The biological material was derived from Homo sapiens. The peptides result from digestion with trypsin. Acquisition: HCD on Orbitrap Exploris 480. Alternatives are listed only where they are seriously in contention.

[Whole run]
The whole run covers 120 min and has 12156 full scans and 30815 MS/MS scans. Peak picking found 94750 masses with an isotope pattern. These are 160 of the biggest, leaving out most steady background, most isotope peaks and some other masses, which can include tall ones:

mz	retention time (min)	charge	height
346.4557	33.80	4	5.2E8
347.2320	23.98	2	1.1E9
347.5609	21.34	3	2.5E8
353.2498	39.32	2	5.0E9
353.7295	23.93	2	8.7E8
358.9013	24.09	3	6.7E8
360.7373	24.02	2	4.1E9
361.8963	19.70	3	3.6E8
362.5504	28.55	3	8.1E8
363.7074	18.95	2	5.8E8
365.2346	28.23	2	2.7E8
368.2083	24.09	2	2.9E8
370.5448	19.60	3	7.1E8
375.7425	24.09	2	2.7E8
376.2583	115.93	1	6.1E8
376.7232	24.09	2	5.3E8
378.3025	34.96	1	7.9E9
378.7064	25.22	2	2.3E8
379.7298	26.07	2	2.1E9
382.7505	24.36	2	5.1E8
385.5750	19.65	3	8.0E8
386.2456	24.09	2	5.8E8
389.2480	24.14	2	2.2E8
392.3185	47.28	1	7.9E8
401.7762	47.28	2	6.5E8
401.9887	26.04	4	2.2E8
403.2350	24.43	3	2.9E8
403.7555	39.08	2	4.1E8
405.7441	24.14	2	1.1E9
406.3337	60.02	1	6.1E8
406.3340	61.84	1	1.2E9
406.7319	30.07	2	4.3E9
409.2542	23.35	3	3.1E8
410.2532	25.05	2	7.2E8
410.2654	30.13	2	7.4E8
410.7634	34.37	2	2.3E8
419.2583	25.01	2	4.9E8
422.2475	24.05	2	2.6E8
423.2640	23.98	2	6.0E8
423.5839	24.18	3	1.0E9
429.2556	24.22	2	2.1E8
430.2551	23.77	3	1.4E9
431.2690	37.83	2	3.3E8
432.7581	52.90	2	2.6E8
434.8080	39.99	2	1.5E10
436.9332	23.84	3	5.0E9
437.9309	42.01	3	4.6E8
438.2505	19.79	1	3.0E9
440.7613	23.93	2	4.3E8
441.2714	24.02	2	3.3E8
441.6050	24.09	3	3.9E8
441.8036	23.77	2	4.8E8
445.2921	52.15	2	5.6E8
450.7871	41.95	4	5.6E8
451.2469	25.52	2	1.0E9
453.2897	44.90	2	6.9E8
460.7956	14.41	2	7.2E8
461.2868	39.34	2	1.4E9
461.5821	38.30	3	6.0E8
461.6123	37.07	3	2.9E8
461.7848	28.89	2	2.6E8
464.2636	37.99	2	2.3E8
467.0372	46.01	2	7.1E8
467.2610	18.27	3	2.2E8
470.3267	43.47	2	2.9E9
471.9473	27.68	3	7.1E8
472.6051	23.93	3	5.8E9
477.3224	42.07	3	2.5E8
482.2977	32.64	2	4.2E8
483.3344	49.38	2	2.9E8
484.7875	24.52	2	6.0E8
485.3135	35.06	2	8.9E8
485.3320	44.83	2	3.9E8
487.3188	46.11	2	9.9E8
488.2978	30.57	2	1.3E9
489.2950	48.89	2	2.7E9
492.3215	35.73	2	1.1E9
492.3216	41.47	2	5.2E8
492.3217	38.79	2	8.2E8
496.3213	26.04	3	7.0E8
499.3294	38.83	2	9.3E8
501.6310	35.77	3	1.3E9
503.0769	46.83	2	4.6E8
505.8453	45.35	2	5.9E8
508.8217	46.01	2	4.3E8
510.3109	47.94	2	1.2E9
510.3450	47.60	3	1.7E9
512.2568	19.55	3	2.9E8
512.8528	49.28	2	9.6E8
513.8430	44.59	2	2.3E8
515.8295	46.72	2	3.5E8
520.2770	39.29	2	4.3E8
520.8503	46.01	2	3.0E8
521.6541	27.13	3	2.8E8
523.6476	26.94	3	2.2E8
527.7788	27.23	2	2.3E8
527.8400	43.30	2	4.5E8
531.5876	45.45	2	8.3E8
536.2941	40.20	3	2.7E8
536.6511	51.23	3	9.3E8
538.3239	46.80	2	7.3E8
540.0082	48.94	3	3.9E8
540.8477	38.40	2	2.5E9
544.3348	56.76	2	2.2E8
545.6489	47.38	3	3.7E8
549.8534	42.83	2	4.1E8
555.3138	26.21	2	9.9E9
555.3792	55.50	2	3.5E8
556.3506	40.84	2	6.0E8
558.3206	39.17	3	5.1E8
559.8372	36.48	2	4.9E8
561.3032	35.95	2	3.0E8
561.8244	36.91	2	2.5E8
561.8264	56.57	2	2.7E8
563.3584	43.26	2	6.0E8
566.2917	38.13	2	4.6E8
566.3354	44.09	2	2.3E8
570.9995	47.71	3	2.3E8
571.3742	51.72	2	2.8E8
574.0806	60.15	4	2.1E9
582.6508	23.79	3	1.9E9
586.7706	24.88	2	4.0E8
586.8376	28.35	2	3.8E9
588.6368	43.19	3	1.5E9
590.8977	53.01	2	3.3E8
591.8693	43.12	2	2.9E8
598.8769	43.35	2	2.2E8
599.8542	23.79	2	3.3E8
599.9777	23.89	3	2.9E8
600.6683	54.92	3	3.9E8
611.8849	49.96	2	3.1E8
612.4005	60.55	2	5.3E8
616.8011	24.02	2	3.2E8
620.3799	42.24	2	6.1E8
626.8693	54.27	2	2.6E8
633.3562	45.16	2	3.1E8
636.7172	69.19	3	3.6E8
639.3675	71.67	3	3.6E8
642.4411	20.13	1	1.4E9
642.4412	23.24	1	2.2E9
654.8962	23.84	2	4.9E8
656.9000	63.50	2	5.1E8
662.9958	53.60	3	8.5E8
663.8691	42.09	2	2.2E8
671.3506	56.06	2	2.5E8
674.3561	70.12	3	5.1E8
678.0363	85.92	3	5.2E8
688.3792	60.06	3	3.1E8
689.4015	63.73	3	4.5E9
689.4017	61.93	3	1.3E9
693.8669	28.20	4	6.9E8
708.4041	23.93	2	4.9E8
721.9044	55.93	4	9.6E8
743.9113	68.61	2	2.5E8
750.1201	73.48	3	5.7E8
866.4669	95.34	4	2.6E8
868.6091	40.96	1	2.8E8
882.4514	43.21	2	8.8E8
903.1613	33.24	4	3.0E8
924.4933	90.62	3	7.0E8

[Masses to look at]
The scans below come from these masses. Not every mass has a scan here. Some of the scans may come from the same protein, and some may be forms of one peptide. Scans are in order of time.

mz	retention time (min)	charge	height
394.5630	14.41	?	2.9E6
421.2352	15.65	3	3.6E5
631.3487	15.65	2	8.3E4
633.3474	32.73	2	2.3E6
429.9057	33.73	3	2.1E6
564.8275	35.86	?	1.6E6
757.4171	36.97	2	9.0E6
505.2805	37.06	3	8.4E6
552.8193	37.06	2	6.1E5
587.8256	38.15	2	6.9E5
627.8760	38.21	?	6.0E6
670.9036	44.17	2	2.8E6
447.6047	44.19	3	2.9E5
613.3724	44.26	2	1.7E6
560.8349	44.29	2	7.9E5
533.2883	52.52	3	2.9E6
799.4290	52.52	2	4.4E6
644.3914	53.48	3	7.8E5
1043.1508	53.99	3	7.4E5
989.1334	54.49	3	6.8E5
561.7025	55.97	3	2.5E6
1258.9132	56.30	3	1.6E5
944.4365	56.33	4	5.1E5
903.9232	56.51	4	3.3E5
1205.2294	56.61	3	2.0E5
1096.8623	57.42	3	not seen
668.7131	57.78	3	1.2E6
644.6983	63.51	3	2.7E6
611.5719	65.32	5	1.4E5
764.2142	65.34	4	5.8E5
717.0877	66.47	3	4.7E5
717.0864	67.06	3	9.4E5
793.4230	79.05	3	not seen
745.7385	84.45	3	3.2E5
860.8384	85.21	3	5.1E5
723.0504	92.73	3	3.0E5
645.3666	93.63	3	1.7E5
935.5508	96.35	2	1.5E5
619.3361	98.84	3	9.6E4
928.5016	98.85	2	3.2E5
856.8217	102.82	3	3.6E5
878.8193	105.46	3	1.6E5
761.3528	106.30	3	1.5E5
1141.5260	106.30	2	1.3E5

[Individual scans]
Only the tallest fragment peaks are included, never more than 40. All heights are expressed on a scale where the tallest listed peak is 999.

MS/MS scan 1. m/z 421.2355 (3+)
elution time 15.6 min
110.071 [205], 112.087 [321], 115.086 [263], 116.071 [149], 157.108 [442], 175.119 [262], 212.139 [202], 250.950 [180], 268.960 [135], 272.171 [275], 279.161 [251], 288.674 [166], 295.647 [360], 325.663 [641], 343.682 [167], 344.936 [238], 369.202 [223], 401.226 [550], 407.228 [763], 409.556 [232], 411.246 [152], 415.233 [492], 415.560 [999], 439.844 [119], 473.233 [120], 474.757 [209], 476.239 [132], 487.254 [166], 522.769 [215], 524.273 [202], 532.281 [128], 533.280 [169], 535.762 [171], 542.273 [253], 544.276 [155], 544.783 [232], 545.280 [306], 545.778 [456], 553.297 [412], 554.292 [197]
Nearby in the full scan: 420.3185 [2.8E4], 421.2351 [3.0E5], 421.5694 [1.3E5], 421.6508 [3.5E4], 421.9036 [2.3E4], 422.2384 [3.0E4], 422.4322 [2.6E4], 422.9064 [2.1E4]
Plausible peptides:
1) [TMTpro]-RDEERPR [0.90]
Protein: Eukaryotic translation initiation factor 3 subunit A (EIF3A, Q14152)
Marked peaks:
112.087	R-NH3 immonium
157.108	y1-H2O
175.119	y1
272.171	y2
279.161	y4^2+
288.674	b2^2+
343.682	y5^2+
411.246	y3-NH3
415.233	prec-H2O^3+
415.560	prec-NH3^3+
487.254	b5-NH3^2+

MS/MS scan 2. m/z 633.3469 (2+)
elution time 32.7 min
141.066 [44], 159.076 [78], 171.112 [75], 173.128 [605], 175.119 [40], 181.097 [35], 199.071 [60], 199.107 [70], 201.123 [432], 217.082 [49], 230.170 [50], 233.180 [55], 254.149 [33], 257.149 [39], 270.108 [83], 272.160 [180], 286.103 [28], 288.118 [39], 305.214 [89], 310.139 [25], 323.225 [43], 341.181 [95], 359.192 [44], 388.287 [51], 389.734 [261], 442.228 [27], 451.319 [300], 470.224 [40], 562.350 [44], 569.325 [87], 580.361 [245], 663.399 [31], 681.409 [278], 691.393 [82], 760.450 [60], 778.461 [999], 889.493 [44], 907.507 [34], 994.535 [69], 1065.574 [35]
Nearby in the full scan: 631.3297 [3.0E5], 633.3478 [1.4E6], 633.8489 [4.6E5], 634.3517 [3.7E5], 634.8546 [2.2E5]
Plausible peptides:
1) SIASEPTEK[TMTpro] [0.99]
Protein: Integrin alpha-1 (ITGA1, P56199)
Marked peaks:
141.066	int AS-H2O
159.076	int AS
171.112	int PT-CO
173.128	a2
181.097	int PT-H2O
199.071	int SE-H2O
199.107	int PT
201.123	b2
217.082	int SE
254.149	b3-H2O
270.108	int ASE-H2O
272.160	b3
288.118	int ASE
305.214	tag ion
341.181	b4-H2O
359.192	b4
389.734	y4^2+
451.319	y1
470.224	b5-H2O
562.350	y2-H2O
580.361	y2
663.399	y3-H2O
681.409	y3
760.450	y4-H2O
778.461	y4
889.493	y5-H2O
907.507	y5
994.535	y6
1065.574	y7

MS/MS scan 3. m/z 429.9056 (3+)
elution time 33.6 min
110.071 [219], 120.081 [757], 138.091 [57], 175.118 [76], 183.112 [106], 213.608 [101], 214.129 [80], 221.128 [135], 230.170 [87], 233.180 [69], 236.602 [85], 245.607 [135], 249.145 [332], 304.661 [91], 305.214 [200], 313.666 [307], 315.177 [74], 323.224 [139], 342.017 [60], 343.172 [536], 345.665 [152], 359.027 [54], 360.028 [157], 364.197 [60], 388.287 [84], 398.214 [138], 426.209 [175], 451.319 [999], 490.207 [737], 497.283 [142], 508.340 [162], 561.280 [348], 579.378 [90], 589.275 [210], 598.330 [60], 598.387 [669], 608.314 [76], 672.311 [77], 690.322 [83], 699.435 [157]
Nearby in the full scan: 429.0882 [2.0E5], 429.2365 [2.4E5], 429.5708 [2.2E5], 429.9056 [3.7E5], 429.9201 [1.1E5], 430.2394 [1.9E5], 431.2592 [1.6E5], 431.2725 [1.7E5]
Plausible peptides:
1) RGEM[Oxidation]VTFK[TMTpro] [0.99]
Protein: Integrin alpha-1 (ITGA1, P56199)
Marked peaks:
120.081	F immonium
214.129	b2
236.602	b4-H2O^2+
245.607	b4^2+
305.214	tag ion
315.177	a3
343.172	b3
345.665	b6^2+
426.209	b4-CH4SO
451.319	y1
490.207	b4
561.280	a5
589.275	b5
598.387	y2
672.311	b6-H2O
690.322	b6
699.435	y3

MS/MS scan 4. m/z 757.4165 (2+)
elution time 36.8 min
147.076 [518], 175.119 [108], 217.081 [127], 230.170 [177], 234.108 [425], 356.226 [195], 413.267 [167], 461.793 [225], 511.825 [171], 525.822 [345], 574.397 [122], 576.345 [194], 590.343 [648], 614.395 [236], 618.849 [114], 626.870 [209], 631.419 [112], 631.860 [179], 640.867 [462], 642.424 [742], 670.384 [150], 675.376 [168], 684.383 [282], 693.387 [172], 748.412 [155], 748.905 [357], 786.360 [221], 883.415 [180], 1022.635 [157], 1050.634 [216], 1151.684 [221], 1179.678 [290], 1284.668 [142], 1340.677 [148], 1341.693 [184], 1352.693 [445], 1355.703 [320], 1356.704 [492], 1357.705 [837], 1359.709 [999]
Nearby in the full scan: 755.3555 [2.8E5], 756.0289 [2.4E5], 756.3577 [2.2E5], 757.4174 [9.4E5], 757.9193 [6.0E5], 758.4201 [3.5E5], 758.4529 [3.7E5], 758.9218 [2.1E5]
Plausible peptides:
1) [TMTpro]-LRGPPPQETSQ [0.99]
Protein: Isoform 3 of Myosin-11 (MYH11, P35749-3)
Marked peaks:
147.076	y1
217.081	y2-NH3
234.108	y2
413.267	b5^2+
461.793	b6^2+
525.822	b7^2+
574.397	b2
590.343	b8^2+
614.395	b3-NH3
631.419	b3
631.860	b9-H2O^2+
640.867	b9^2+
675.376	b10-H2O^2+
684.383	b10^2+
748.412	prec-H2O^2+
748.905	prec-NH3^2+
786.360	y7
883.415	y8
1022.635	a7
1050.634	b7
1151.684	a8
1179.678	b8

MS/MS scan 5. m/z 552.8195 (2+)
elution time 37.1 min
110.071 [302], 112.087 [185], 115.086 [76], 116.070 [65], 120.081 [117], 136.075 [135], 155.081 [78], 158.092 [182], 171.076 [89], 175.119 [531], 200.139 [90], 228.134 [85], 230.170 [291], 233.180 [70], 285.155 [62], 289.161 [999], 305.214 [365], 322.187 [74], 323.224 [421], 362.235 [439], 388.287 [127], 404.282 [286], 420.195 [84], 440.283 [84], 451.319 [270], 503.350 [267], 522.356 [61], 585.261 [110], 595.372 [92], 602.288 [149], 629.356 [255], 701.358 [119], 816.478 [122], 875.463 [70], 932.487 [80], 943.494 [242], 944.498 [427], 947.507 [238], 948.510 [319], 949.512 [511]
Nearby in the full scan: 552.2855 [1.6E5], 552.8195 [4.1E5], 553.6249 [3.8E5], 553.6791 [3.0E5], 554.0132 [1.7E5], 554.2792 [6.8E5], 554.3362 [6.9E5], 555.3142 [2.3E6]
Plausible peptides:
1) [TMTpro]-VVPTDGGR [0.90]
Protein: Triacylglycerol hydrolase DDHD2 (DDHD2, O94830)
Marked peaks:
112.087	R-NH3 immonium
158.092	y1-NH3
175.119	y1
289.161	y3
305.214	tag ion
404.282	b1
503.350	b2
585.261	y6-NH3
602.288	y6
701.358	y7
816.478	b5

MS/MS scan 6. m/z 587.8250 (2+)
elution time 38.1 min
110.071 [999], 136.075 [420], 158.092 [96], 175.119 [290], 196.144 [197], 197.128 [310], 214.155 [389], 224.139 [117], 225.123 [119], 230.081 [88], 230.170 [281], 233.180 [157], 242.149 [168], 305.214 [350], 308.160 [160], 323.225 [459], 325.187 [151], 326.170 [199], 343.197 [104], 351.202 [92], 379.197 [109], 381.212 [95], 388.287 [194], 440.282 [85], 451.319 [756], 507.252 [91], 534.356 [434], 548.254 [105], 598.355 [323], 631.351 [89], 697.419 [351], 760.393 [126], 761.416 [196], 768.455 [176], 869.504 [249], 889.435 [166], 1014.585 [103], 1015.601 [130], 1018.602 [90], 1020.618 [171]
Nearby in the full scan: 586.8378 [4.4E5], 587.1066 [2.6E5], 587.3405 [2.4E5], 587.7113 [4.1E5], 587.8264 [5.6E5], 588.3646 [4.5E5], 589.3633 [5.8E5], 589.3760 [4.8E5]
Plausible peptides:
1) QLTAYM[Oxidation]K[TMTpro] [0.99]
Protein: Cytoplasmic dynein 1 heavy chain 1 (DYNC1H1, Q14204)
Marked peaks:
136.075	Y immonium
214.155	a2
224.139	b2-H2O
225.123	b2-NH3
242.149	b2
305.214	tag ion
325.187	b3-H2O
326.170	b3-NH3
343.197	b3
451.319	y1
534.356	y2-CH4SO
598.355	y2
697.419	y3-CH4SO
761.416	y3
768.455	y4-CH4SO
869.504	y5-CH4SO

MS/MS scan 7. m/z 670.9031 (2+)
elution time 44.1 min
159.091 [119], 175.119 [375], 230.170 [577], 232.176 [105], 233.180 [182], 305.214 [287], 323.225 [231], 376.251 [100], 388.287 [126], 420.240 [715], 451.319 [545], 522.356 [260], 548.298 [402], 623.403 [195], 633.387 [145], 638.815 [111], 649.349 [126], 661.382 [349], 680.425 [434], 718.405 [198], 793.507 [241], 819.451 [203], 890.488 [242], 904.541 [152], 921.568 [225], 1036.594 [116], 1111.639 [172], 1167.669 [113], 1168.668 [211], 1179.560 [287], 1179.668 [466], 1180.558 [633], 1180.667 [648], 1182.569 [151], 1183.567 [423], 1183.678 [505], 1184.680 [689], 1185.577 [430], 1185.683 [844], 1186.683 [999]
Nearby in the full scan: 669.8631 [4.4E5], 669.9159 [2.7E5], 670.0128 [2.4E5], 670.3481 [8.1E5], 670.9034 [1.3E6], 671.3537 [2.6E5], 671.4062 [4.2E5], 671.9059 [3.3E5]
Plausible peptides:
1) [TMTpro]-DQLGTAK[TMTpro] [0.99]
Protein: Cytoplasmic dynein 1 heavy chain 1 (DYNC1H1, Q14204)
Marked peaks:
305.214	tag ion
420.240	b1
451.319	y1
522.356	y2
548.298	b2
623.403	y3
633.387	a3
661.382	b3
680.425	y4
718.405	b4
793.507	y5
819.451	b5
890.488	b6
904.541	y6-NH3
921.568	y6

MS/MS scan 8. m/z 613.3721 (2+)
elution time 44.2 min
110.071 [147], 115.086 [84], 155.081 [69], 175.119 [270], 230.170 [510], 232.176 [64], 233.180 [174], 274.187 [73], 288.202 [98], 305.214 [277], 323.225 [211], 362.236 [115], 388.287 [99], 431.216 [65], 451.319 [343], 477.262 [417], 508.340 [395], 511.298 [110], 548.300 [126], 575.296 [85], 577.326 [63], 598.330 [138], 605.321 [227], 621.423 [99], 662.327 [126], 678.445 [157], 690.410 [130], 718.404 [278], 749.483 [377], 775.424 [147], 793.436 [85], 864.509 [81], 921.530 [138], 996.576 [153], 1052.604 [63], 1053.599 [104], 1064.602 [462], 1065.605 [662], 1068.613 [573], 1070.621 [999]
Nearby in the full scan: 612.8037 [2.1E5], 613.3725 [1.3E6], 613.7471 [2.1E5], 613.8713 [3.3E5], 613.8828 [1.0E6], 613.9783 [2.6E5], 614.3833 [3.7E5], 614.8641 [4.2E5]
Plausible peptides:
1) [TMTpro]-GDAGLGK[TMTpro] [0.99]
Protein: Gamma-interferon-inducible protein 16 (IFI16, Q16666) (or a close relative)
Marked peaks:
305.214	tag ion
362.236	b1
451.319	y1
477.262	b2
508.340	y2
548.300	b3
577.326	a4
605.321	b4
621.423	y3
678.445	y4
690.410	a5
718.404	b5
749.483	y5
775.424	b6
864.509	y6

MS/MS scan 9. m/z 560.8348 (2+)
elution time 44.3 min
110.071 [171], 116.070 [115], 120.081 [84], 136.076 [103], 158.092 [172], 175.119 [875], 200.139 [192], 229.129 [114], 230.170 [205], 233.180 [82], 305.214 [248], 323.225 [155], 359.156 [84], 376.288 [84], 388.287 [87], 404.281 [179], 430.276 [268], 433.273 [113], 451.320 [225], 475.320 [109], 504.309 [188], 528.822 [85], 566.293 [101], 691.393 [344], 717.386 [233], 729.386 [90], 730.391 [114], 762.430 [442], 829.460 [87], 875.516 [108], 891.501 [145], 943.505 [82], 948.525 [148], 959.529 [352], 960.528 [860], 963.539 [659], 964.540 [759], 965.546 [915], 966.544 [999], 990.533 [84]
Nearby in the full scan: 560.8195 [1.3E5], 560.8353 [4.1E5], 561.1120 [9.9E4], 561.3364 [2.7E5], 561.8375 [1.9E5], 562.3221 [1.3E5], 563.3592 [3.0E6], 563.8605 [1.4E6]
Plausible peptides:
1) [TMTpro]-VASEALAR [0.99]
Protein: Inositol polyphosphate 1-phosphatase (INPP1, P49441)
Marked peaks:
158.092	y1-NH3
175.119	y1
229.129	y2-NH3
305.214	tag ion
359.156	int ASEA
376.288	a1
404.281	b1
430.276	y4
475.320	b2
691.393	b4
717.386	y7
762.430	b5
875.516	b6

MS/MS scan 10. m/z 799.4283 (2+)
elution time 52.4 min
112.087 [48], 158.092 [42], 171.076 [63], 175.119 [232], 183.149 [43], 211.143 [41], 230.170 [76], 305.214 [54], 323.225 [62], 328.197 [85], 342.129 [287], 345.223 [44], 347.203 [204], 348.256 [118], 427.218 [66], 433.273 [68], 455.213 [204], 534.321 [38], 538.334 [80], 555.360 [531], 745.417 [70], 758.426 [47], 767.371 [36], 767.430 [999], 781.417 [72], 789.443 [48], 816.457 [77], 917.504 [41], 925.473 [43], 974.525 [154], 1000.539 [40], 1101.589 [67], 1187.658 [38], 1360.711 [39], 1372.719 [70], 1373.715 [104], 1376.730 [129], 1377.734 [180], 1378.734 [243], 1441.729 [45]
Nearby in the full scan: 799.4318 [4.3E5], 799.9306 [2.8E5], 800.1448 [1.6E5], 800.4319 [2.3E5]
Plausible peptides:
1) [TMTpro]-QTM[Oxidation]TALGIDTAR [0.99]
Protein: Integrin alpha-1 (ITGA1, P56199)
Marked peaks:
112.087	R-NH3 immonium
158.092	y1-NH3
175.119	y1
305.214	tag ion
347.203	y3
433.273	b1
534.321	b2
745.417	y7
767.430	prec-CH4SO^2+
789.443	b5-CH4SO
816.457	y8
917.504	y9
1000.539	y10-CH4SO
1101.589	y11-CH4SO
1187.658	b9-CH4SO

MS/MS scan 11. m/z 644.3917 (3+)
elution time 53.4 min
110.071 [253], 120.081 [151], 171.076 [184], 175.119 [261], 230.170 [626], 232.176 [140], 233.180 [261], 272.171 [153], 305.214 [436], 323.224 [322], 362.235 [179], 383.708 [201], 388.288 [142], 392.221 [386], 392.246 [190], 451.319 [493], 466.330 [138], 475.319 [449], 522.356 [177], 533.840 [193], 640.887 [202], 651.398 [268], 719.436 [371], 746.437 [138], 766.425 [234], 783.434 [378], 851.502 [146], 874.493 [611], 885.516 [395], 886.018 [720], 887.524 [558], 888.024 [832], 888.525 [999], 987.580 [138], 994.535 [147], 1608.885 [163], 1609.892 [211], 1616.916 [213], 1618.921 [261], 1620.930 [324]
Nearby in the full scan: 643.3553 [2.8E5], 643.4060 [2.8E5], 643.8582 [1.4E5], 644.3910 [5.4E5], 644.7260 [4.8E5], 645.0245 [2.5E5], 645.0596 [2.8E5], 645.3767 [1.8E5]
Plausible peptides:
1) [TMTpro]-SIK[TMTpro]EVDEAK[TMTpro] [0.99]
Protein: Isoform 5 of Calpastatin (CAST, P20810-5) (or a close relative)
Marked peaks:
305.214	tag ion
392.246	b1
451.319	y1
522.356	y2
533.840	b4^2+
640.887	b6^2+
651.398	y3
766.425	y4
994.535	y6

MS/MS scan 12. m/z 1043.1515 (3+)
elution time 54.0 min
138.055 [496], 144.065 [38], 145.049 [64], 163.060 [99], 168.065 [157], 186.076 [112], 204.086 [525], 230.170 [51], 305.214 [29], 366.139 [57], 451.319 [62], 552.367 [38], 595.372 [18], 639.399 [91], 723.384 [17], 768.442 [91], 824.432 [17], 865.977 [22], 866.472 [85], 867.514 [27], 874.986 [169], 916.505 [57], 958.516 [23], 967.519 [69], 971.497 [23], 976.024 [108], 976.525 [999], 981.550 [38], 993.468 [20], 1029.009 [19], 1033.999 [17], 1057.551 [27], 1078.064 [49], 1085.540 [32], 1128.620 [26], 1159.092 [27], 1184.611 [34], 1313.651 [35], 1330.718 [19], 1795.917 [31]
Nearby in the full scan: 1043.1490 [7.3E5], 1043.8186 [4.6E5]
Plausible peptides:
1) [TMTpro]-N[Glycan:HexNAc2Hex6]TTFNVESTK[TMTpro] [0.90]
Protein: Integrin alpha-1 (ITGA1, P56199)
Marked peaks:
138.055	oxonium HexNAc fragment
144.065	oxonium HexNAc fragment
168.065	oxonium HexNAc-2H2O
186.076	oxonium HexNAc-H2O
204.086	oxonium HexNAc
305.214	tag ion
366.139	oxonium HexHexNAc
451.319	y1
552.367	y2
639.399	y3
768.442	y4
867.514	y5
874.986	Y0^2+
976.525	Y1^2+
1078.064	Y2^2+
1128.620	y7
1159.092	Y3^2+
1330.718	y9

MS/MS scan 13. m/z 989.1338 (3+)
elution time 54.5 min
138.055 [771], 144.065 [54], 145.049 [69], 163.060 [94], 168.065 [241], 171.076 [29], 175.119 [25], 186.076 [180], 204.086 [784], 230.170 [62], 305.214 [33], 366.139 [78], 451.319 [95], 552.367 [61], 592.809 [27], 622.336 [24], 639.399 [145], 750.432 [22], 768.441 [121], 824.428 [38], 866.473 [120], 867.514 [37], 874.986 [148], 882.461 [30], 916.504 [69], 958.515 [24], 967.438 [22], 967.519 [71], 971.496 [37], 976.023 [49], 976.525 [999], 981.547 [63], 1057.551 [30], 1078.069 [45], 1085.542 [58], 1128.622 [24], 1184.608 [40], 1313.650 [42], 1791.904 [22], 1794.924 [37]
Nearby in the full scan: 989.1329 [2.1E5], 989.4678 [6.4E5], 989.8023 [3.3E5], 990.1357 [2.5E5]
Plausible peptides:
1) [TMTpro]-N[Glycan:HexNAc2Hex5]TTFNVESTK[TMTpro] [0.90]
Protein: Integrin alpha-1 (ITGA1, P56199)
Marked peaks:
138.055	oxonium HexNAc fragment
144.065	oxonium HexNAc fragment
168.065	oxonium HexNAc-2H2O
186.076	oxonium HexNAc-H2O
204.086	oxonium HexNAc
305.214	tag ion
366.139	oxonium HexHexNAc
451.319	y1
552.367	y2
639.399	y3
750.432	y4-H2O
768.441	y4
867.514	y5
874.986	Y0^2+
882.461	b5
976.525	Y1^2+
1078.069	Y2^2+
1128.622	y7

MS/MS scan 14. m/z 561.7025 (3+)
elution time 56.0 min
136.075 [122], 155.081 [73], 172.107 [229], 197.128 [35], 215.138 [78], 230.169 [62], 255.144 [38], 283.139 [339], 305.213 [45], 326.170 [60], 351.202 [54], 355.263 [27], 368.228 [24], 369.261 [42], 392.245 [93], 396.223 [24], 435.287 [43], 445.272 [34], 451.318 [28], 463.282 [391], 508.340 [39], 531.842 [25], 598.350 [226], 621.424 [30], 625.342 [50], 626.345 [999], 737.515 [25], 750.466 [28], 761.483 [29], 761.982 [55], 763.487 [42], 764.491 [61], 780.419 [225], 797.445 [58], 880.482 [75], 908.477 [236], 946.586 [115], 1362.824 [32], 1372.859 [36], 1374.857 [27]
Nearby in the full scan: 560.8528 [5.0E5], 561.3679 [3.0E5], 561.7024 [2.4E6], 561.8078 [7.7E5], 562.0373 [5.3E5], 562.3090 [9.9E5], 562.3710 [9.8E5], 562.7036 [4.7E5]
Plausible peptides:
1) [TMTpro]-K[TMTpro]PVELGK[TMTpro] [0.90]
Protein: Galactose mutarotase (GALM, Q96C23)
Marked peaks:
305.213	tag ion
369.261	b1^2+
451.318	y1
508.340	y2
531.842	b4^2+
621.424	y3
737.515	b1
750.466	y4
946.586	y6

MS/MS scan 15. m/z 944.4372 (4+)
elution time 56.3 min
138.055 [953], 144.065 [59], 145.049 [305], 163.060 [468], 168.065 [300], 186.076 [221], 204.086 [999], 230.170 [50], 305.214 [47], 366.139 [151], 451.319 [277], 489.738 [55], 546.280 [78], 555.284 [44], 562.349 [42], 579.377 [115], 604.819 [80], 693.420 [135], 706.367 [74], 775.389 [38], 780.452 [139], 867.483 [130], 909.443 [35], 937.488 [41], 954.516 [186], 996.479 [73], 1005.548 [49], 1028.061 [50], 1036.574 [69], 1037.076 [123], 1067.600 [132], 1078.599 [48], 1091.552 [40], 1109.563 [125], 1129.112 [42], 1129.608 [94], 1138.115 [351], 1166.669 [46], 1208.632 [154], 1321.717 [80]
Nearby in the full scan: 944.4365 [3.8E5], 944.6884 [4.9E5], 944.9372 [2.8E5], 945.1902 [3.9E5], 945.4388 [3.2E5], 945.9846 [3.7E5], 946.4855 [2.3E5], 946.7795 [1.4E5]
Plausible peptides:
1) [TMTpro]-SEN[Glycan:HexNAc2Hex8]ASLVLSSSNQK[TMTpro] [0.90]
Protein: Integrin alpha-1 (ITGA1, P56199)
Marked peaks:
138.055	oxonium HexNAc fragment
144.065	oxonium HexNAc fragment
168.065	oxonium HexNAc-2H2O
186.076	oxonium HexNAc-H2O
204.086	oxonium HexNAc
305.214	tag ion
366.139	oxonium HexHexNAc
451.319	y1
562.349	y2-NH3
579.377	y2
693.420	y3
706.367	b4
775.389	b5-H2O
780.452	y4
867.483	y5
937.488	y6-NH3
954.516	y6
1005.548	b7
1036.574	Y0^2+
1037.076	Y0^2+ M+1
1067.600	y7
1138.115	Y1^2+
1166.669	y8

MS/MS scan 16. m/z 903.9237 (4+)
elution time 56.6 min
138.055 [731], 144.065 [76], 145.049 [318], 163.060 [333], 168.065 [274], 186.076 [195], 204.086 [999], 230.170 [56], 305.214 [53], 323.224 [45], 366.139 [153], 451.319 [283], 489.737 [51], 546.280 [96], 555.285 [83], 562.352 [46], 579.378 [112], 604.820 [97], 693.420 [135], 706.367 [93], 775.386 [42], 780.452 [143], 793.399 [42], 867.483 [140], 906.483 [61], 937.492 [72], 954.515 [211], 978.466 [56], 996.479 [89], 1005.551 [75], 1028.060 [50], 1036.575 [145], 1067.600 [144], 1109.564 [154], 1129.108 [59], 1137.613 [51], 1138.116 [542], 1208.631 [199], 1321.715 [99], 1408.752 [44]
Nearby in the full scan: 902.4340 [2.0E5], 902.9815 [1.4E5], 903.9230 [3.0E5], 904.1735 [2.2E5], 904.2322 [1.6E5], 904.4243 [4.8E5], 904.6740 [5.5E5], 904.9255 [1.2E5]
Plausible peptides:
1) [TMTpro]-SEN[Glycan:HexNAc2Hex7]ASLVLSSSNQK[TMTpro] [0.90]
Protein: Integrin alpha-1 (ITGA1, P56199)
Marked peaks:
138.055	oxonium HexNAc fragment
144.065	oxonium HexNAc fragment
168.065	oxonium HexNAc-2H2O
186.076	oxonium HexNAc-H2O
204.086	oxonium HexNAc
305.214	tag ion
366.139	oxonium HexHexNAc
451.319	y1
562.352	y2-NH3
579.378	y2
693.420	y3
706.367	b4
775.386	b5-H2O
780.452	y4
793.399	b5
867.483	y5
906.483	b6
937.492	y6-NH3
954.515	y6
1005.551	b7
1036.575	Y0^2+
1067.600	y7
1138.116	Y1^2+

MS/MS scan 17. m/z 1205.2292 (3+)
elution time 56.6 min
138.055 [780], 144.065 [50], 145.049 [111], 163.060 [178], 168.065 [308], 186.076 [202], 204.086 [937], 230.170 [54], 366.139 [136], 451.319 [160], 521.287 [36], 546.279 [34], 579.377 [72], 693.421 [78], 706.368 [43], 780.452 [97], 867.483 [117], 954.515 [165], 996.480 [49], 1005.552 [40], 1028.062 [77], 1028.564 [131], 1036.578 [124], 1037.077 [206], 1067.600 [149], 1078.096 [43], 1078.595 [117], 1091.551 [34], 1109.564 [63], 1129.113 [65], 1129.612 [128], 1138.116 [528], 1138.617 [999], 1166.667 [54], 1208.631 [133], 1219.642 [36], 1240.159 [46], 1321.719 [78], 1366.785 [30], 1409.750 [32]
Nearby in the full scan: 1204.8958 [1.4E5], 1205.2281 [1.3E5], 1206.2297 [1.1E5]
Plausible peptides:
1) [TMTpro]-SEN[Glycan:HexNAc2Hex7]ASLVLSSSNQK[TMTpro] as its M+1 isotope [0.90]
Protein: Integrin alpha-1 (ITGA1, P56199)
Marked peaks:
138.055	oxonium HexNAc fragment
144.065	oxonium HexNAc fragment
168.065	oxonium HexNAc-2H2O
186.076	oxonium HexNAc-H2O
204.086	oxonium HexNAc
366.139	oxonium HexHexNAc
451.319	y1
521.287	b2
579.377	y2
693.421	y3
706.368	b4
780.452	y4
867.483	y5
954.515	y6
1005.552	b7
1036.578	Y0^2+
1037.077	Y0^2+ M+1
1067.600	y7
1138.116	Y1^2+
1138.617	Y1^2+ M+1
1166.667	y8
1366.785	y10

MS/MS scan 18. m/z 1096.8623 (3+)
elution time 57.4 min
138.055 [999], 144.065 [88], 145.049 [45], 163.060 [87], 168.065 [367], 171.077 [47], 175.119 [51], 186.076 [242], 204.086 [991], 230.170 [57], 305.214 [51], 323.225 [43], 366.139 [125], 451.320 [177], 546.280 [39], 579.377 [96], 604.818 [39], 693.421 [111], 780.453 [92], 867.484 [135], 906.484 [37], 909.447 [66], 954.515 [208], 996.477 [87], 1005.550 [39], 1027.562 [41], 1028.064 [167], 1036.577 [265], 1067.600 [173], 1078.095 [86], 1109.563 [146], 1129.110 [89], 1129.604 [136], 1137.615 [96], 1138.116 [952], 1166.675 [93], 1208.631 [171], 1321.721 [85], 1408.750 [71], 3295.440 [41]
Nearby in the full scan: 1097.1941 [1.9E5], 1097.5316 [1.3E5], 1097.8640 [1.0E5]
Plausible peptides:
1) [TMTpro]-SEN[Glycan:HexNAc2Hex5]ASLVLSSSNQK[TMTpro] [0.90]
Protein: Integrin alpha-1 (ITGA1, P56199)
Marked peaks:
138.055	oxonium HexNAc fragment
144.065	oxonium HexNAc fragment
168.065	oxonium HexNAc-2H2O
186.076	oxonium HexNAc-H2O
204.086	oxonium HexNAc
305.214	tag ion
366.139	oxonium HexHexNAc
451.320	y1
579.377	y2
693.421	y3
780.453	y4
867.484	y5
906.484	b6
954.515	y6
1005.550	b7
1036.577	Y0^2+
1067.600	y7
1138.116	Y1^2+
1166.675	y8

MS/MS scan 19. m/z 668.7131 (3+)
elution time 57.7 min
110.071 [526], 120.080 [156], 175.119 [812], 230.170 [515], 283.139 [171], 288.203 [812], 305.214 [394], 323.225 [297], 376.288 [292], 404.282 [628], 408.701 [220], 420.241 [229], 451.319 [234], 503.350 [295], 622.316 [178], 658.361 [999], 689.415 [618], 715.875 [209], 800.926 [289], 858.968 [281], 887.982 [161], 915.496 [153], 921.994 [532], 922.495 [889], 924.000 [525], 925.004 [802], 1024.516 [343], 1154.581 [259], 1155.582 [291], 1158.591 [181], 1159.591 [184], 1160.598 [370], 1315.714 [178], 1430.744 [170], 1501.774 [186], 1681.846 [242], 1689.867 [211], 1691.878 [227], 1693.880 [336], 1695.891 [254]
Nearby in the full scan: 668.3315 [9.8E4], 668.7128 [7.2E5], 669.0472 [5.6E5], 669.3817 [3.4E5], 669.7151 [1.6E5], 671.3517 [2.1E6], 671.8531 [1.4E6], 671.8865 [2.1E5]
Plausible peptides:
1) [TMTpro]-VVAN[Deamidated]SK[TMTpro]ESYELR [0.99]
Protein: Large ribosomal subunit protein eL22 (RPL22, P35268)
Marked peaks:
175.119	y1
288.203	y2
305.214	tag ion
376.288	a1
404.282	b1
503.350	b2
658.361	y8^2+
689.415	b4
715.875	y9^2+
800.926	y11^2+
858.968	b10^2+
1315.714	y8
1430.744	y9
1501.774	y10

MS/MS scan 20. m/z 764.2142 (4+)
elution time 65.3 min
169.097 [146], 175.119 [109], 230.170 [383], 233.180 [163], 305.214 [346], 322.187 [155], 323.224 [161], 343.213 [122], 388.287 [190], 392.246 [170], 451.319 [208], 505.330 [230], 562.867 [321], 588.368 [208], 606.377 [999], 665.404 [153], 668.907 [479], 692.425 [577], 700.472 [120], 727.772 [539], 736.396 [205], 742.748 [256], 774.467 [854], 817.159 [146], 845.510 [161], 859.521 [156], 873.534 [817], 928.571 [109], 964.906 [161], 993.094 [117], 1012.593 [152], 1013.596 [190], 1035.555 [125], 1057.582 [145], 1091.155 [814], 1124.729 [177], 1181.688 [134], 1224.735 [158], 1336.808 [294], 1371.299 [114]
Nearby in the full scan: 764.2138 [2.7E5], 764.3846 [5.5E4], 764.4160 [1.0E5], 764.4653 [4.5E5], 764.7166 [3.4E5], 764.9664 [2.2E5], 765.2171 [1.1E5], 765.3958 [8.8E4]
Plausible peptides:
1) [TMTpro]-SLTPAVPVESK[TMTpro]PDK[TMTpro]PSGK[TMTpro] [0.99]
Protein: Isoform 5 of Calpastatin (CAST, P20810-5) (or a close relative)
Marked peaks:
169.097	int PA
305.214	tag ion
392.246	b1
451.319	y1
505.330	b2
562.867	y5^2+
588.368	b3-H2O
606.377	b3
668.907	y7^2+
692.425	y4
727.772	y12^3+
774.467	b5
859.521	b11^2+
873.534	b6
928.571	y9^2+
993.094	y10^2+
1091.155	y12^2+
1124.729	y5
1224.735	y15^2+
1336.808	y7

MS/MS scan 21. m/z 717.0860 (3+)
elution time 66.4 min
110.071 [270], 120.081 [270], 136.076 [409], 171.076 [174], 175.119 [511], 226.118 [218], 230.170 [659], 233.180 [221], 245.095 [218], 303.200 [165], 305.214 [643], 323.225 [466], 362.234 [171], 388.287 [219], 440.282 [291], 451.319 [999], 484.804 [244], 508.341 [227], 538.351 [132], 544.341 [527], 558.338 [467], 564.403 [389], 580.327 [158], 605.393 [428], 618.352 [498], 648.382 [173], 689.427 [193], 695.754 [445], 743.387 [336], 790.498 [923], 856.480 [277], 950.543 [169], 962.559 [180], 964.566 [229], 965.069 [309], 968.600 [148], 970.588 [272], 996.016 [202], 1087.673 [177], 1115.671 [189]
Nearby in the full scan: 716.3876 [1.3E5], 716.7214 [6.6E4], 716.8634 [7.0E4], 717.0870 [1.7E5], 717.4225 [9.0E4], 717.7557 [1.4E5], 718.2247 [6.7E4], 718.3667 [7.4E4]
Plausible peptides:
1) [TMTpro]-K[TMTpro]SGSFPM[Oxidation]PELK[TMTpro] [0.99]
Protein: Integrin alpha-1 (ITGA1, P56199)
Marked peaks:
120.081	F immonium
305.214	tag ion
451.319	y1
484.804	b4^2+
558.338	b5^2+
564.403	y2
695.754	prec-CH4SO^3+
790.498	y4
968.600	b4
970.588	y6-CH4SO
1087.673	a5
1115.671	b5

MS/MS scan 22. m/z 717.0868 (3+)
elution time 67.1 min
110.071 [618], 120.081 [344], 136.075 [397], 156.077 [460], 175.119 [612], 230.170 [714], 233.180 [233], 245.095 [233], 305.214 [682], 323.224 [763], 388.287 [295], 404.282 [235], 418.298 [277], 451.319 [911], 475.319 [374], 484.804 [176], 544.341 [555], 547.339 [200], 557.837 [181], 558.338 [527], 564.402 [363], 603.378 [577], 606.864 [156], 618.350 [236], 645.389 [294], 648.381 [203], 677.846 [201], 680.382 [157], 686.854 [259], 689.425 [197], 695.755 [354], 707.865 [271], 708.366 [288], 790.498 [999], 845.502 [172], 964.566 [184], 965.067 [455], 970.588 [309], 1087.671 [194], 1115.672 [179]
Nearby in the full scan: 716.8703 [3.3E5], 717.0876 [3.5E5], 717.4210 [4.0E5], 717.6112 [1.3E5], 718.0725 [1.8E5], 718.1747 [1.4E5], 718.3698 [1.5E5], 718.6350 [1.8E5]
The same precursor as scan 21. Recurring here: scan 21's b4^2+, b5, b5^2+, y1, y2 and y4.
Plausible peptides:
1) [TMTpro]-K[TMTpro]SGSFPM[Oxidation]PELK[TMTpro] [0.99]
Protein: Integrin alpha-1 (ITGA1, P56199)
Marked peaks:
120.081	F immonium
305.214	tag ion
451.319	y1
484.804	b4^2+
558.338	b5^2+
564.402	y2
606.864	b6^2+
680.382	b7^2+
695.755	prec-CH4SO^3+
790.498	y4
970.588	y6-CH4SO
1087.671	a5
1115.672	b5

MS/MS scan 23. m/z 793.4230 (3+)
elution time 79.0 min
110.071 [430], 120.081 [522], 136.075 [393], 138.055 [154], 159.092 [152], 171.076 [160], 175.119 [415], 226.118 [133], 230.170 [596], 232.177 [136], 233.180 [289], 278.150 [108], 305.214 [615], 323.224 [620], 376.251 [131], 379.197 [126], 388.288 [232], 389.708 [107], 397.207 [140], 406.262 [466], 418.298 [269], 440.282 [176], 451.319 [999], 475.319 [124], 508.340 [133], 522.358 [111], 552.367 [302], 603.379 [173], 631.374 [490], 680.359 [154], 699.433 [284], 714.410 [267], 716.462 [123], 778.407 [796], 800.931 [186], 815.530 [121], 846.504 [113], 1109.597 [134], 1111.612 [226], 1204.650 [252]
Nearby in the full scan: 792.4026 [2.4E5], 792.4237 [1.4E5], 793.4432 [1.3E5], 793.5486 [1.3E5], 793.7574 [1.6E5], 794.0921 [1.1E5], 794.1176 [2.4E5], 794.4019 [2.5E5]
Plausible peptides:
1) [TMTpro]-TPQM[Oxidation]PPTTPSSSFFTK[TMTpro] [0.99]
Protein: Gamma-interferon-inducible protein 16 (IFI16, Q16666)
Marked peaks:
120.081	F immonium
226.118	int PQ
305.214	tag ion
397.207	int PPTT
406.262	b1
451.319	y1
475.319	a2
552.367	y2
603.379	a3
631.374	b3
699.433	y3
714.410	b4-CH4SO
778.407	b4
800.931	y12^2+
846.504	y4
1204.650	y8

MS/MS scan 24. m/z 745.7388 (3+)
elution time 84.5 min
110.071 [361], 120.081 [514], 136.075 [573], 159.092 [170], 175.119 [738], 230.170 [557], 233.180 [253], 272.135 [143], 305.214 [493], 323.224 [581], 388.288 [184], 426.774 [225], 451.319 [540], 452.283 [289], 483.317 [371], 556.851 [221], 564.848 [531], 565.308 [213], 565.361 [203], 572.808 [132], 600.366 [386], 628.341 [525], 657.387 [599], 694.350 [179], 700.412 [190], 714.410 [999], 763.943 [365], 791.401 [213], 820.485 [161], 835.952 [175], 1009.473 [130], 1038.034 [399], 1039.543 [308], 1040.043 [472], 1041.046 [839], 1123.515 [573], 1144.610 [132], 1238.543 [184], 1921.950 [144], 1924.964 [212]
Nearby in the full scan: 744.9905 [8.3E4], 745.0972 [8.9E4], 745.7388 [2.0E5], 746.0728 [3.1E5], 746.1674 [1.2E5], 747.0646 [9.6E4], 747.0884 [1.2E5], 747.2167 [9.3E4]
Plausible peptides:
1) [TMTpro]-FIK[TMTpro]DNWEELYNR [0.99]
Protein: Puromycin-sensitive aminopeptidase (NPEPPS, P55786)
Marked peaks:
120.081	F immonium
136.075	Y immonium
159.092	W immonium
175.119	y1
272.135	y2-NH3
305.214	tag ion
452.283	b1
556.851	b4^2+
565.308	y4
565.361	b2
694.350	y5
835.952	b8^2+
1009.473	y7
1123.515	y8
1238.543	y9

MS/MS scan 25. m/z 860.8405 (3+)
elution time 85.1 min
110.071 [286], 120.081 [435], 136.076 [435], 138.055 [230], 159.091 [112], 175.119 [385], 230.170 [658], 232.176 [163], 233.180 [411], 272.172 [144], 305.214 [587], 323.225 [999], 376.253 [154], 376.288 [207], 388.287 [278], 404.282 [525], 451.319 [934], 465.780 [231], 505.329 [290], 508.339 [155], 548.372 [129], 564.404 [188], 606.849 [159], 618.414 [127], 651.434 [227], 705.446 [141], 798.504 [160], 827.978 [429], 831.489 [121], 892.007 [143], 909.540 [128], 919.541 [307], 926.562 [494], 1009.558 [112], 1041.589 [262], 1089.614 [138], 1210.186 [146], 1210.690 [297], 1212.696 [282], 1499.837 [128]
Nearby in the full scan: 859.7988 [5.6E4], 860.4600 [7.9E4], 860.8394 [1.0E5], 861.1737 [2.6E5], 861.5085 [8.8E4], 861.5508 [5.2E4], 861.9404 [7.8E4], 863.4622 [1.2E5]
Plausible peptides:
1) [TMTpro]-VTISVDTSK[TMTpro]N[Deamidated]QFSLK[TMTpro] [0.99]
Protein: Immunoglobulin heavy variable 4-31 (IGHV4-31, P0DP07) (or a close relative)
Marked peaks:
120.081	F immonium
305.214	tag ion
376.288	a1
404.282	b1
451.319	y1
505.329	b2
564.404	y2
618.414	b3
651.434	y3
705.446	b4
798.504	y4
827.978	b10^2+
831.489	y9^2+
892.007	b11^2+
909.540	y5-NH3
919.541	b6
926.562	y5
1041.589	y6
1089.614	b8-H2O

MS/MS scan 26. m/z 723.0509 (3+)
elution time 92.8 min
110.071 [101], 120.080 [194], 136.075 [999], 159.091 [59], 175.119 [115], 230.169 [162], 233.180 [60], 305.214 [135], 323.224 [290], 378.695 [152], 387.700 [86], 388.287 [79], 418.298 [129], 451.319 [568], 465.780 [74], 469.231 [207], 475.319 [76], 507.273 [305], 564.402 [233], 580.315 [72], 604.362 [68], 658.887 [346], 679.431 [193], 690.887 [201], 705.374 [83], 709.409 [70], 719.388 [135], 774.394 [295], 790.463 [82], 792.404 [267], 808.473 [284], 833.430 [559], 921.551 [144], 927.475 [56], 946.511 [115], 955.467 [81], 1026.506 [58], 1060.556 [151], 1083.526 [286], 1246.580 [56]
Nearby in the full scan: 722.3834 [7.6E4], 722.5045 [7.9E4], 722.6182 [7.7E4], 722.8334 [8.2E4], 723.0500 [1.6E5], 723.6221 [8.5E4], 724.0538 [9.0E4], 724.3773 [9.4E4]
Plausible peptides:
1) [TMTpro]-SDPTSYAGYIEDLK[TMTpro] [0.99]
Protein: Sodium/potassium-transporting ATPase subunit beta-3 (ATP1B3, P54709)
Marked peaks:
136.075	Y immonium
305.214	tag ion
451.319	y1
507.273	b2
564.402	y2
679.431	y3
705.374	b4
774.394	b5-H2O
790.463	y4-H2O
792.404	b5
808.473	y4
921.551	y5
927.475	a6
955.467	b6
1026.506	b7
1083.526	b8
1246.580	b9

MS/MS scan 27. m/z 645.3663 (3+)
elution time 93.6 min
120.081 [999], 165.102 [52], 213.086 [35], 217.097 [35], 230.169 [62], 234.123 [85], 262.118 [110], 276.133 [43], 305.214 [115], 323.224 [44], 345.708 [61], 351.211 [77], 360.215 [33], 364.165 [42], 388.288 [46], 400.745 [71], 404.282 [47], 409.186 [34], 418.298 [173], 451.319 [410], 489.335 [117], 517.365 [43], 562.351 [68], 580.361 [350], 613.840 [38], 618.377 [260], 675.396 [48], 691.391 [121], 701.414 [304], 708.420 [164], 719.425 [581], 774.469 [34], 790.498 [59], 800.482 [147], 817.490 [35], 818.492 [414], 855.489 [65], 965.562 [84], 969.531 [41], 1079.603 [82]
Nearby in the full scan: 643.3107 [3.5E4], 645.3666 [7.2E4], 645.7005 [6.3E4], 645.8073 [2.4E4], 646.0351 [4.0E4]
Plausible peptides:
1) [TMTpro]-LAETVFNFQEK[TMTpro] [0.99]
Protein: Cytoplasmic dynein 1 heavy chain 1 (DYNC1H1, Q14204)
Marked peaks:
120.081	F immonium
234.123	int FN-CO
262.118	int FN
276.133	int FQ
305.214	tag ion
345.708	y3-H2O^2+
409.186	int FNF
418.298	b1
451.319	y1
489.335	b2
562.351	y2-H2O
580.361	y2
618.377	b3
691.391	y3-NH3
701.414	b4-H2O
708.420	y3
719.425	b4
790.498	a5
800.482	b5-H2O
818.492	b5
855.489	y4
965.562	b6
969.531	y5
1079.603	b7

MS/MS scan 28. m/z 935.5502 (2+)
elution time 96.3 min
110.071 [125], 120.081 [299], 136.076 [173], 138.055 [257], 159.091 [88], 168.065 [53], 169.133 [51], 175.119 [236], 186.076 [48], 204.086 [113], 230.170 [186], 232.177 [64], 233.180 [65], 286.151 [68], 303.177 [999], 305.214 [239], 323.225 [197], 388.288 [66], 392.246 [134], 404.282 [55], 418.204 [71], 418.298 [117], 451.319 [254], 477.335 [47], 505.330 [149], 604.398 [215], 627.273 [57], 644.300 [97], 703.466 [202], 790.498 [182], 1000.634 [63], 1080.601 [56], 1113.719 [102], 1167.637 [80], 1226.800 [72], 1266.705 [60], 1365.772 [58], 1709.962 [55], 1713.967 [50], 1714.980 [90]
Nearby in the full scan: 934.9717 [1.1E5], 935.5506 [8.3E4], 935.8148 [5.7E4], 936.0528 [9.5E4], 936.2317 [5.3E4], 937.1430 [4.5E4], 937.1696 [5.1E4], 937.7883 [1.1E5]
Plausible peptides:
1) [TMTpro]-SIVVSPILIPEN[Deamidated]QR [0.99]
Protein: Cadherin-13 (CDH13, P55290)
Marked peaks:
175.119	y1
286.151	y2-NH3
303.177	y2
305.214	tag ion
392.246	b1
418.204	y3
477.335	a2
505.330	b2
604.398	b3
627.273	y5-NH3
644.300	y5
703.466	b4
790.498	b5
1000.634	b7
1080.601	y9
1113.719	b8
1167.637	y10
1226.800	b9
1266.705	y11
1365.772	y12

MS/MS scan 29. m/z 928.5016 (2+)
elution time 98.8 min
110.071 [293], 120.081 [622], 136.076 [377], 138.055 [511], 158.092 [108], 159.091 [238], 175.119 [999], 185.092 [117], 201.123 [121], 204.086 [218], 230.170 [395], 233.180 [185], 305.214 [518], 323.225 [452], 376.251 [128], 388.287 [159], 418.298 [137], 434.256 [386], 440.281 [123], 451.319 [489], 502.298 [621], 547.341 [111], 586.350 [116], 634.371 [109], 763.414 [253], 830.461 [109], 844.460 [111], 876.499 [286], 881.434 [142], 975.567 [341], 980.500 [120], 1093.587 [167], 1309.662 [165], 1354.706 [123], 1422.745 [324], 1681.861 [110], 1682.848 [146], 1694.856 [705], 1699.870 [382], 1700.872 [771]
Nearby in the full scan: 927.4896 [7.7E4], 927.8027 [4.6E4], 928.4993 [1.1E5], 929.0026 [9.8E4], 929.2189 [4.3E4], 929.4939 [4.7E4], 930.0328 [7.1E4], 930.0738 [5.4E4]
Plausible peptides:
1) [TMTpro]-ELSELVYTDVLDR [0.99]
Protein: Marginal zone B- and B1-cell-specific protein (MZB1, Q8WU39)
Marked peaks:
136.076	Y immonium
158.092	y1-NH3
175.119	y1
201.123	int LS
305.214	tag ion
434.256	b1
502.298	y4
547.341	b2
634.371	b3
763.414	b4
876.499	b5
881.434	y7
975.567	b6
980.500	y8
1093.587	y9
1309.662	y11
1354.706	b9
1422.745	y12

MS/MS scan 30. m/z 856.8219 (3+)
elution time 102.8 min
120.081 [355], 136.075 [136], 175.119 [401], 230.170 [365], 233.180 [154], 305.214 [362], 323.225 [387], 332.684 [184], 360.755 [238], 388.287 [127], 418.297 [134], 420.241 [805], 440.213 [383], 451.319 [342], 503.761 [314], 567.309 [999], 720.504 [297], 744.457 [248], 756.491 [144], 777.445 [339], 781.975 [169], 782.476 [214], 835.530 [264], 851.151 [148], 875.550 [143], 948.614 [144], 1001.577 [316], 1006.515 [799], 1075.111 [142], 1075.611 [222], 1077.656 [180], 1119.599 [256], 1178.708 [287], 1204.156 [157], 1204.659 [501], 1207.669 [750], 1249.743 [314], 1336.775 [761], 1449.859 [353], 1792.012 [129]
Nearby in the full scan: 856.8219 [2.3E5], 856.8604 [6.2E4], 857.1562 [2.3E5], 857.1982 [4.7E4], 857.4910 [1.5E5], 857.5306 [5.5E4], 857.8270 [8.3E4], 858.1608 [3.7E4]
Plausible peptides:
1) [TMTpro]-DFPLNDLLSATELDK[TMTpro]IR [0.99]
Protein: Cytoplasmic dynein 1 heavy chain 1 (DYNC1H1, Q14204)
Marked peaks:
120.081	F immonium
175.119	y1
305.214	tag ion
360.755	y3^2+
420.241	b1
440.213	int PLND
567.309	b2
720.504	y3
777.445	b4
781.975	y11^2+
782.476	y11^2+ M+1
835.530	y4
851.151	prec-NH3^3+
948.614	y5
1001.577	y15^2+
1006.515	b6
1075.111	y16^2+
1075.611	y16^2+ M+1
1077.656	y6
1119.599	b7
1178.708	y7
1249.743	y8
1336.775	y9
1449.859	y10
1792.012	y13

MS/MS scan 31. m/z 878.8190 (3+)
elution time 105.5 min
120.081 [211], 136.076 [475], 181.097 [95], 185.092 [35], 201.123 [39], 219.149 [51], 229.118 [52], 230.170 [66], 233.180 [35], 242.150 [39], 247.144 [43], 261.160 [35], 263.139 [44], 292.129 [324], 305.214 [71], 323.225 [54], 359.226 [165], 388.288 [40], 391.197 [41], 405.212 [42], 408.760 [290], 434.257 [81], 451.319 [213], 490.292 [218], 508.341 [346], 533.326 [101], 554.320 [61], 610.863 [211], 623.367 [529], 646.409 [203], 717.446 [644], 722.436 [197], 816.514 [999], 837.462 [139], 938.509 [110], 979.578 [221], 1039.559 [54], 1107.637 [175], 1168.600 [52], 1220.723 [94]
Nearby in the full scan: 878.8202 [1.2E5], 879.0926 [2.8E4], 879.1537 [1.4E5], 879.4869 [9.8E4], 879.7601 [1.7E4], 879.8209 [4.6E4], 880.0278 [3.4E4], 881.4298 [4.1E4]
Plausible peptides:
1) [TMTpro]-EVIAVYQLFVETTDVN[Deamidated]GK[TMTpro] [0.99]
Protein: Cadherin-13 (CDH13, P55290)
Marked peaks:
120.081	F immonium
136.076	Y immonium
201.123	int VE-CO
219.149	int FV-CO
229.118	int VE
242.150	int QL
247.144	int FV
261.160	int LF
263.139	int VY
292.129	int YQ
305.214	tag ion
391.197	int VYQ
405.212	int YQL
434.257	b1
451.319	y1
508.341	y2
533.326	b2
623.367	y3
646.409	b3
717.446	b4
722.436	y4
816.514	b5
837.462	y5
938.509	y6
979.578	b6
1039.559	y7
1107.637	b7
1168.600	y8
1220.723	b8

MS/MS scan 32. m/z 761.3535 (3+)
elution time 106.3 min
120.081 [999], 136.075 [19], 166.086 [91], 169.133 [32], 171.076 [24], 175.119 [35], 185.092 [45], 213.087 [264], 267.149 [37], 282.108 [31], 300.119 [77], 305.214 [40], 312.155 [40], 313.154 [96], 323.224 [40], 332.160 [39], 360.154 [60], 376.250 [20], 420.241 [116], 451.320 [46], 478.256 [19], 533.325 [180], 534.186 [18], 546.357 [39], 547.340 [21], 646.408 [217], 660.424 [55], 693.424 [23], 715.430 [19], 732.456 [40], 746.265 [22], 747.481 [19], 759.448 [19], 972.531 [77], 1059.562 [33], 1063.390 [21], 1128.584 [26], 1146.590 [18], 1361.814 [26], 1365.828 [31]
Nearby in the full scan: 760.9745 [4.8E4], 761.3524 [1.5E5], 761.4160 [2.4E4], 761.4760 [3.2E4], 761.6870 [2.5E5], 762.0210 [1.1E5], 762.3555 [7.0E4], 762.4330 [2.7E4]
Plausible peptides:
1) [TMTpro]-DILNPDSSM[Oxidation]ETSPDFFF [0.99]
Protein: Gamma-interferon-inducible protein 16 (IFI16, Q16666)
Marked peaks:
120.081	F immonium
166.086	y1
185.092	int SP
213.087	int PD
282.108	int PDS-H2O
300.119	int PDS
305.214	tag ion
313.154	y2
360.154	int PDF
420.241	b1
533.325	b2
534.186	int PDSSM[Oxidation]
646.408	b3
972.531	b6
1059.562	b7
1128.584	b8-H2O
1146.590	b8

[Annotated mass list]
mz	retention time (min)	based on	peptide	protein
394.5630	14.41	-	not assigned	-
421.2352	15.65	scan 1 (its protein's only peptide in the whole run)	[TMTpro]-RDEERPR	EIF3A (rests on one peptide)
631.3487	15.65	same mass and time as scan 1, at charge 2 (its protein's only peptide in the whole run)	[TMTpro]-RDEERPR	EIF3A (rests on one peptide)
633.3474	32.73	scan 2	SIASEPTEK[TMTpro]	ITGA1
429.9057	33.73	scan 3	RGEM[Oxidation]VTFK[TMTpro]	ITGA1
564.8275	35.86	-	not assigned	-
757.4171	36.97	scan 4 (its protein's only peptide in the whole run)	[TMTpro]-LRGPPPQETSQ	MYH11 (rests on one peptide)
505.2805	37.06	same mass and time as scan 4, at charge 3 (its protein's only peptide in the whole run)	[TMTpro]-LRGPPPQETSQ	MYH11 (rests on one peptide)
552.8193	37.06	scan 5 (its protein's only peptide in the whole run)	[TMTpro]-VVPTDGGR	DDHD2 (rests on one peptide)
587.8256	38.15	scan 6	QLTAYM[Oxidation]K[TMTpro]	DYNC1H1
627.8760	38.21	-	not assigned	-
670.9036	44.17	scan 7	[TMTpro]-DQLGTAK[TMTpro]	DYNC1H1
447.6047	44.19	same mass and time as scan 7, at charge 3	[TMTpro]-DQLGTAK[TMTpro]	DYNC1H1
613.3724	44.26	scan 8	[TMTpro]-GDAGLGK[TMTpro]	IFI16 (or a close relative)
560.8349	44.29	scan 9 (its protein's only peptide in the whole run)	[TMTpro]-VASEALAR	INPP1 (rests on one peptide)
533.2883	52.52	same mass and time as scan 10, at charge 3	[TMTpro]-QTM[Oxidation]TALGIDTAR	ITGA1
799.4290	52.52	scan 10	[TMTpro]-QTM[Oxidation]TALGIDTAR	ITGA1
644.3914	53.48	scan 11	[TMTpro]-SIK[TMTpro]EVDEAK[TMTpro]	CAST (or a close relative)
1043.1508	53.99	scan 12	[TMTpro]-N[Glycan:HexNAc2Hex6]TTFNVESTK[TMTpro]	ITGA1
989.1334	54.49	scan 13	[TMTpro]-N[Glycan:HexNAc2Hex5]TTFNVESTK[TMTpro]	ITGA1
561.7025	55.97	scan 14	[TMTpro]-K[TMTpro]PVELGK[TMTpro]	GALM
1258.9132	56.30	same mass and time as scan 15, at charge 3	[TMTpro]-SEN[Glycan:HexNAc2Hex8]ASLVLSSSNQK[TMTpro]	ITGA1
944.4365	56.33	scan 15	[TMTpro]-SEN[Glycan:HexNAc2Hex8]ASLVLSSSNQK[TMTpro]	ITGA1
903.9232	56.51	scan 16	[TMTpro]-SEN[Glycan:HexNAc2Hex7]ASLVLSSSNQK[TMTpro]	ITGA1
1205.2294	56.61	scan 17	[TMTpro]-SEN[Glycan:HexNAc2Hex7]ASLVLSSSNQK[TMTpro] as its M+1 isotope	ITGA1
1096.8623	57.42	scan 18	[TMTpro]-SEN[Glycan:HexNAc2Hex5]ASLVLSSSNQK[TMTpro]	ITGA1
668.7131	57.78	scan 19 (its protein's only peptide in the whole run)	[TMTpro]-VVAN[Deamidated]SK[TMTpro]ESYELR	RPL22 (rests on one peptide)
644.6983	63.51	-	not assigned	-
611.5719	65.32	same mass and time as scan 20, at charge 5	[TMTpro]-SLTPAVPVESK[TMTpro]PDK[TMTpro]PSGK[TMTpro]	CAST (or a close relative)
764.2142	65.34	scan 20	[TMTpro]-SLTPAVPVESK[TMTpro]PDK[TMTpro]PSGK[TMTpro]	CAST (or a close relative)
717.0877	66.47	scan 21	[TMTpro]-K[TMTpro]SGSFPM[Oxidation]PELK[TMTpro]	ITGA1
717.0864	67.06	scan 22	[TMTpro]-K[TMTpro]SGSFPM[Oxidation]PELK[TMTpro]	ITGA1
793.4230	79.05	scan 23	[TMTpro]-TPQM[Oxidation]PPTTPSSSFFTK[TMTpro]	IFI16
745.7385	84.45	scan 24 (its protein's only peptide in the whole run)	[TMTpro]-FIK[TMTpro]DNWEELYNR	NPEPPS (rests on one peptide)
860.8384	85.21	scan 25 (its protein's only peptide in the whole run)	[TMTpro]-VTISVDTSK[TMTpro]N[Deamidated]QFSLK[TMTpro]	IGHV4-31 (or a close relative) (rests on one peptide)
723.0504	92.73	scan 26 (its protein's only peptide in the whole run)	[TMTpro]-SDPTSYAGYIEDLK[TMTpro]	ATP1B3 (rests on one peptide)
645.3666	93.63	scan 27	[TMTpro]-LAETVFNFQEK[TMTpro]	DYNC1H1
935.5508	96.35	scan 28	[TMTpro]-SIVVSPILIPEN[Deamidated]QR	CDH13
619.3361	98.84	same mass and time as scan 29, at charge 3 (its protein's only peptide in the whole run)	[TMTpro]-ELSELVYTDVLDR	MZB1 (rests on one peptide)
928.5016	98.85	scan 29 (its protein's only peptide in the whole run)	[TMTpro]-ELSELVYTDVLDR	MZB1 (rests on one peptide)
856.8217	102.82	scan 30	[TMTpro]-DFPLNDLLSATELDK[TMTpro]IR	DYNC1H1
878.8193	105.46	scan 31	[TMTpro]-EVIAVYQLFVETTDVN[Deamidated]GK[TMTpro]	CDH13
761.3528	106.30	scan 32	[TMTpro]-DILNPDSSM[Oxidation]ETSPDFFF	IFI16
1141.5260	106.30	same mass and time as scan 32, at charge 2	[TMTpro]-DILNPDSSM[Oxidation]ETSPDFFF	IFI16

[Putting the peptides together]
- Scans 2, 3, 10, 12, 13, 15, 16, 17, 18, 21 and 22: 6 peptides of Integrin alpha-1 (ITGA1, P56199). These scans cover residues 247-258, 329-337, 418-427, 895-902, 991-1001 and 1111-1124 of its 1179 residues.
- Scans 6, 7, 27 and 30: 4 peptides of Cytoplasmic dynein 1 heavy chain 1 (DYNC1H1, Q14204). These scans cover residues 338-354, 570-576, 657-663 and 836-846 of its 4646 residues.
- Scans 8, 23 and 32: 3 peptides of Gamma-interferon-inducible protein 16 (IFI16, Q16666). These scans cover residues 58-64, 428-443 and 769-785 of its 785 residues. 1 of the peptides could also come from a close relative.
- Scans 11 and 20: 2 peptides of Isoform 5 of Calpastatin (CAST, P20810-5). These scans cover residues 194-211 and 359-367 of its 756 residues. Each could also come from a close relative.
- Scans 28 and 31: 2 peptides of Cadherin-13 (CDH13, P55290). These scans cover residues 139-152 and 206-223 of its 713 residues.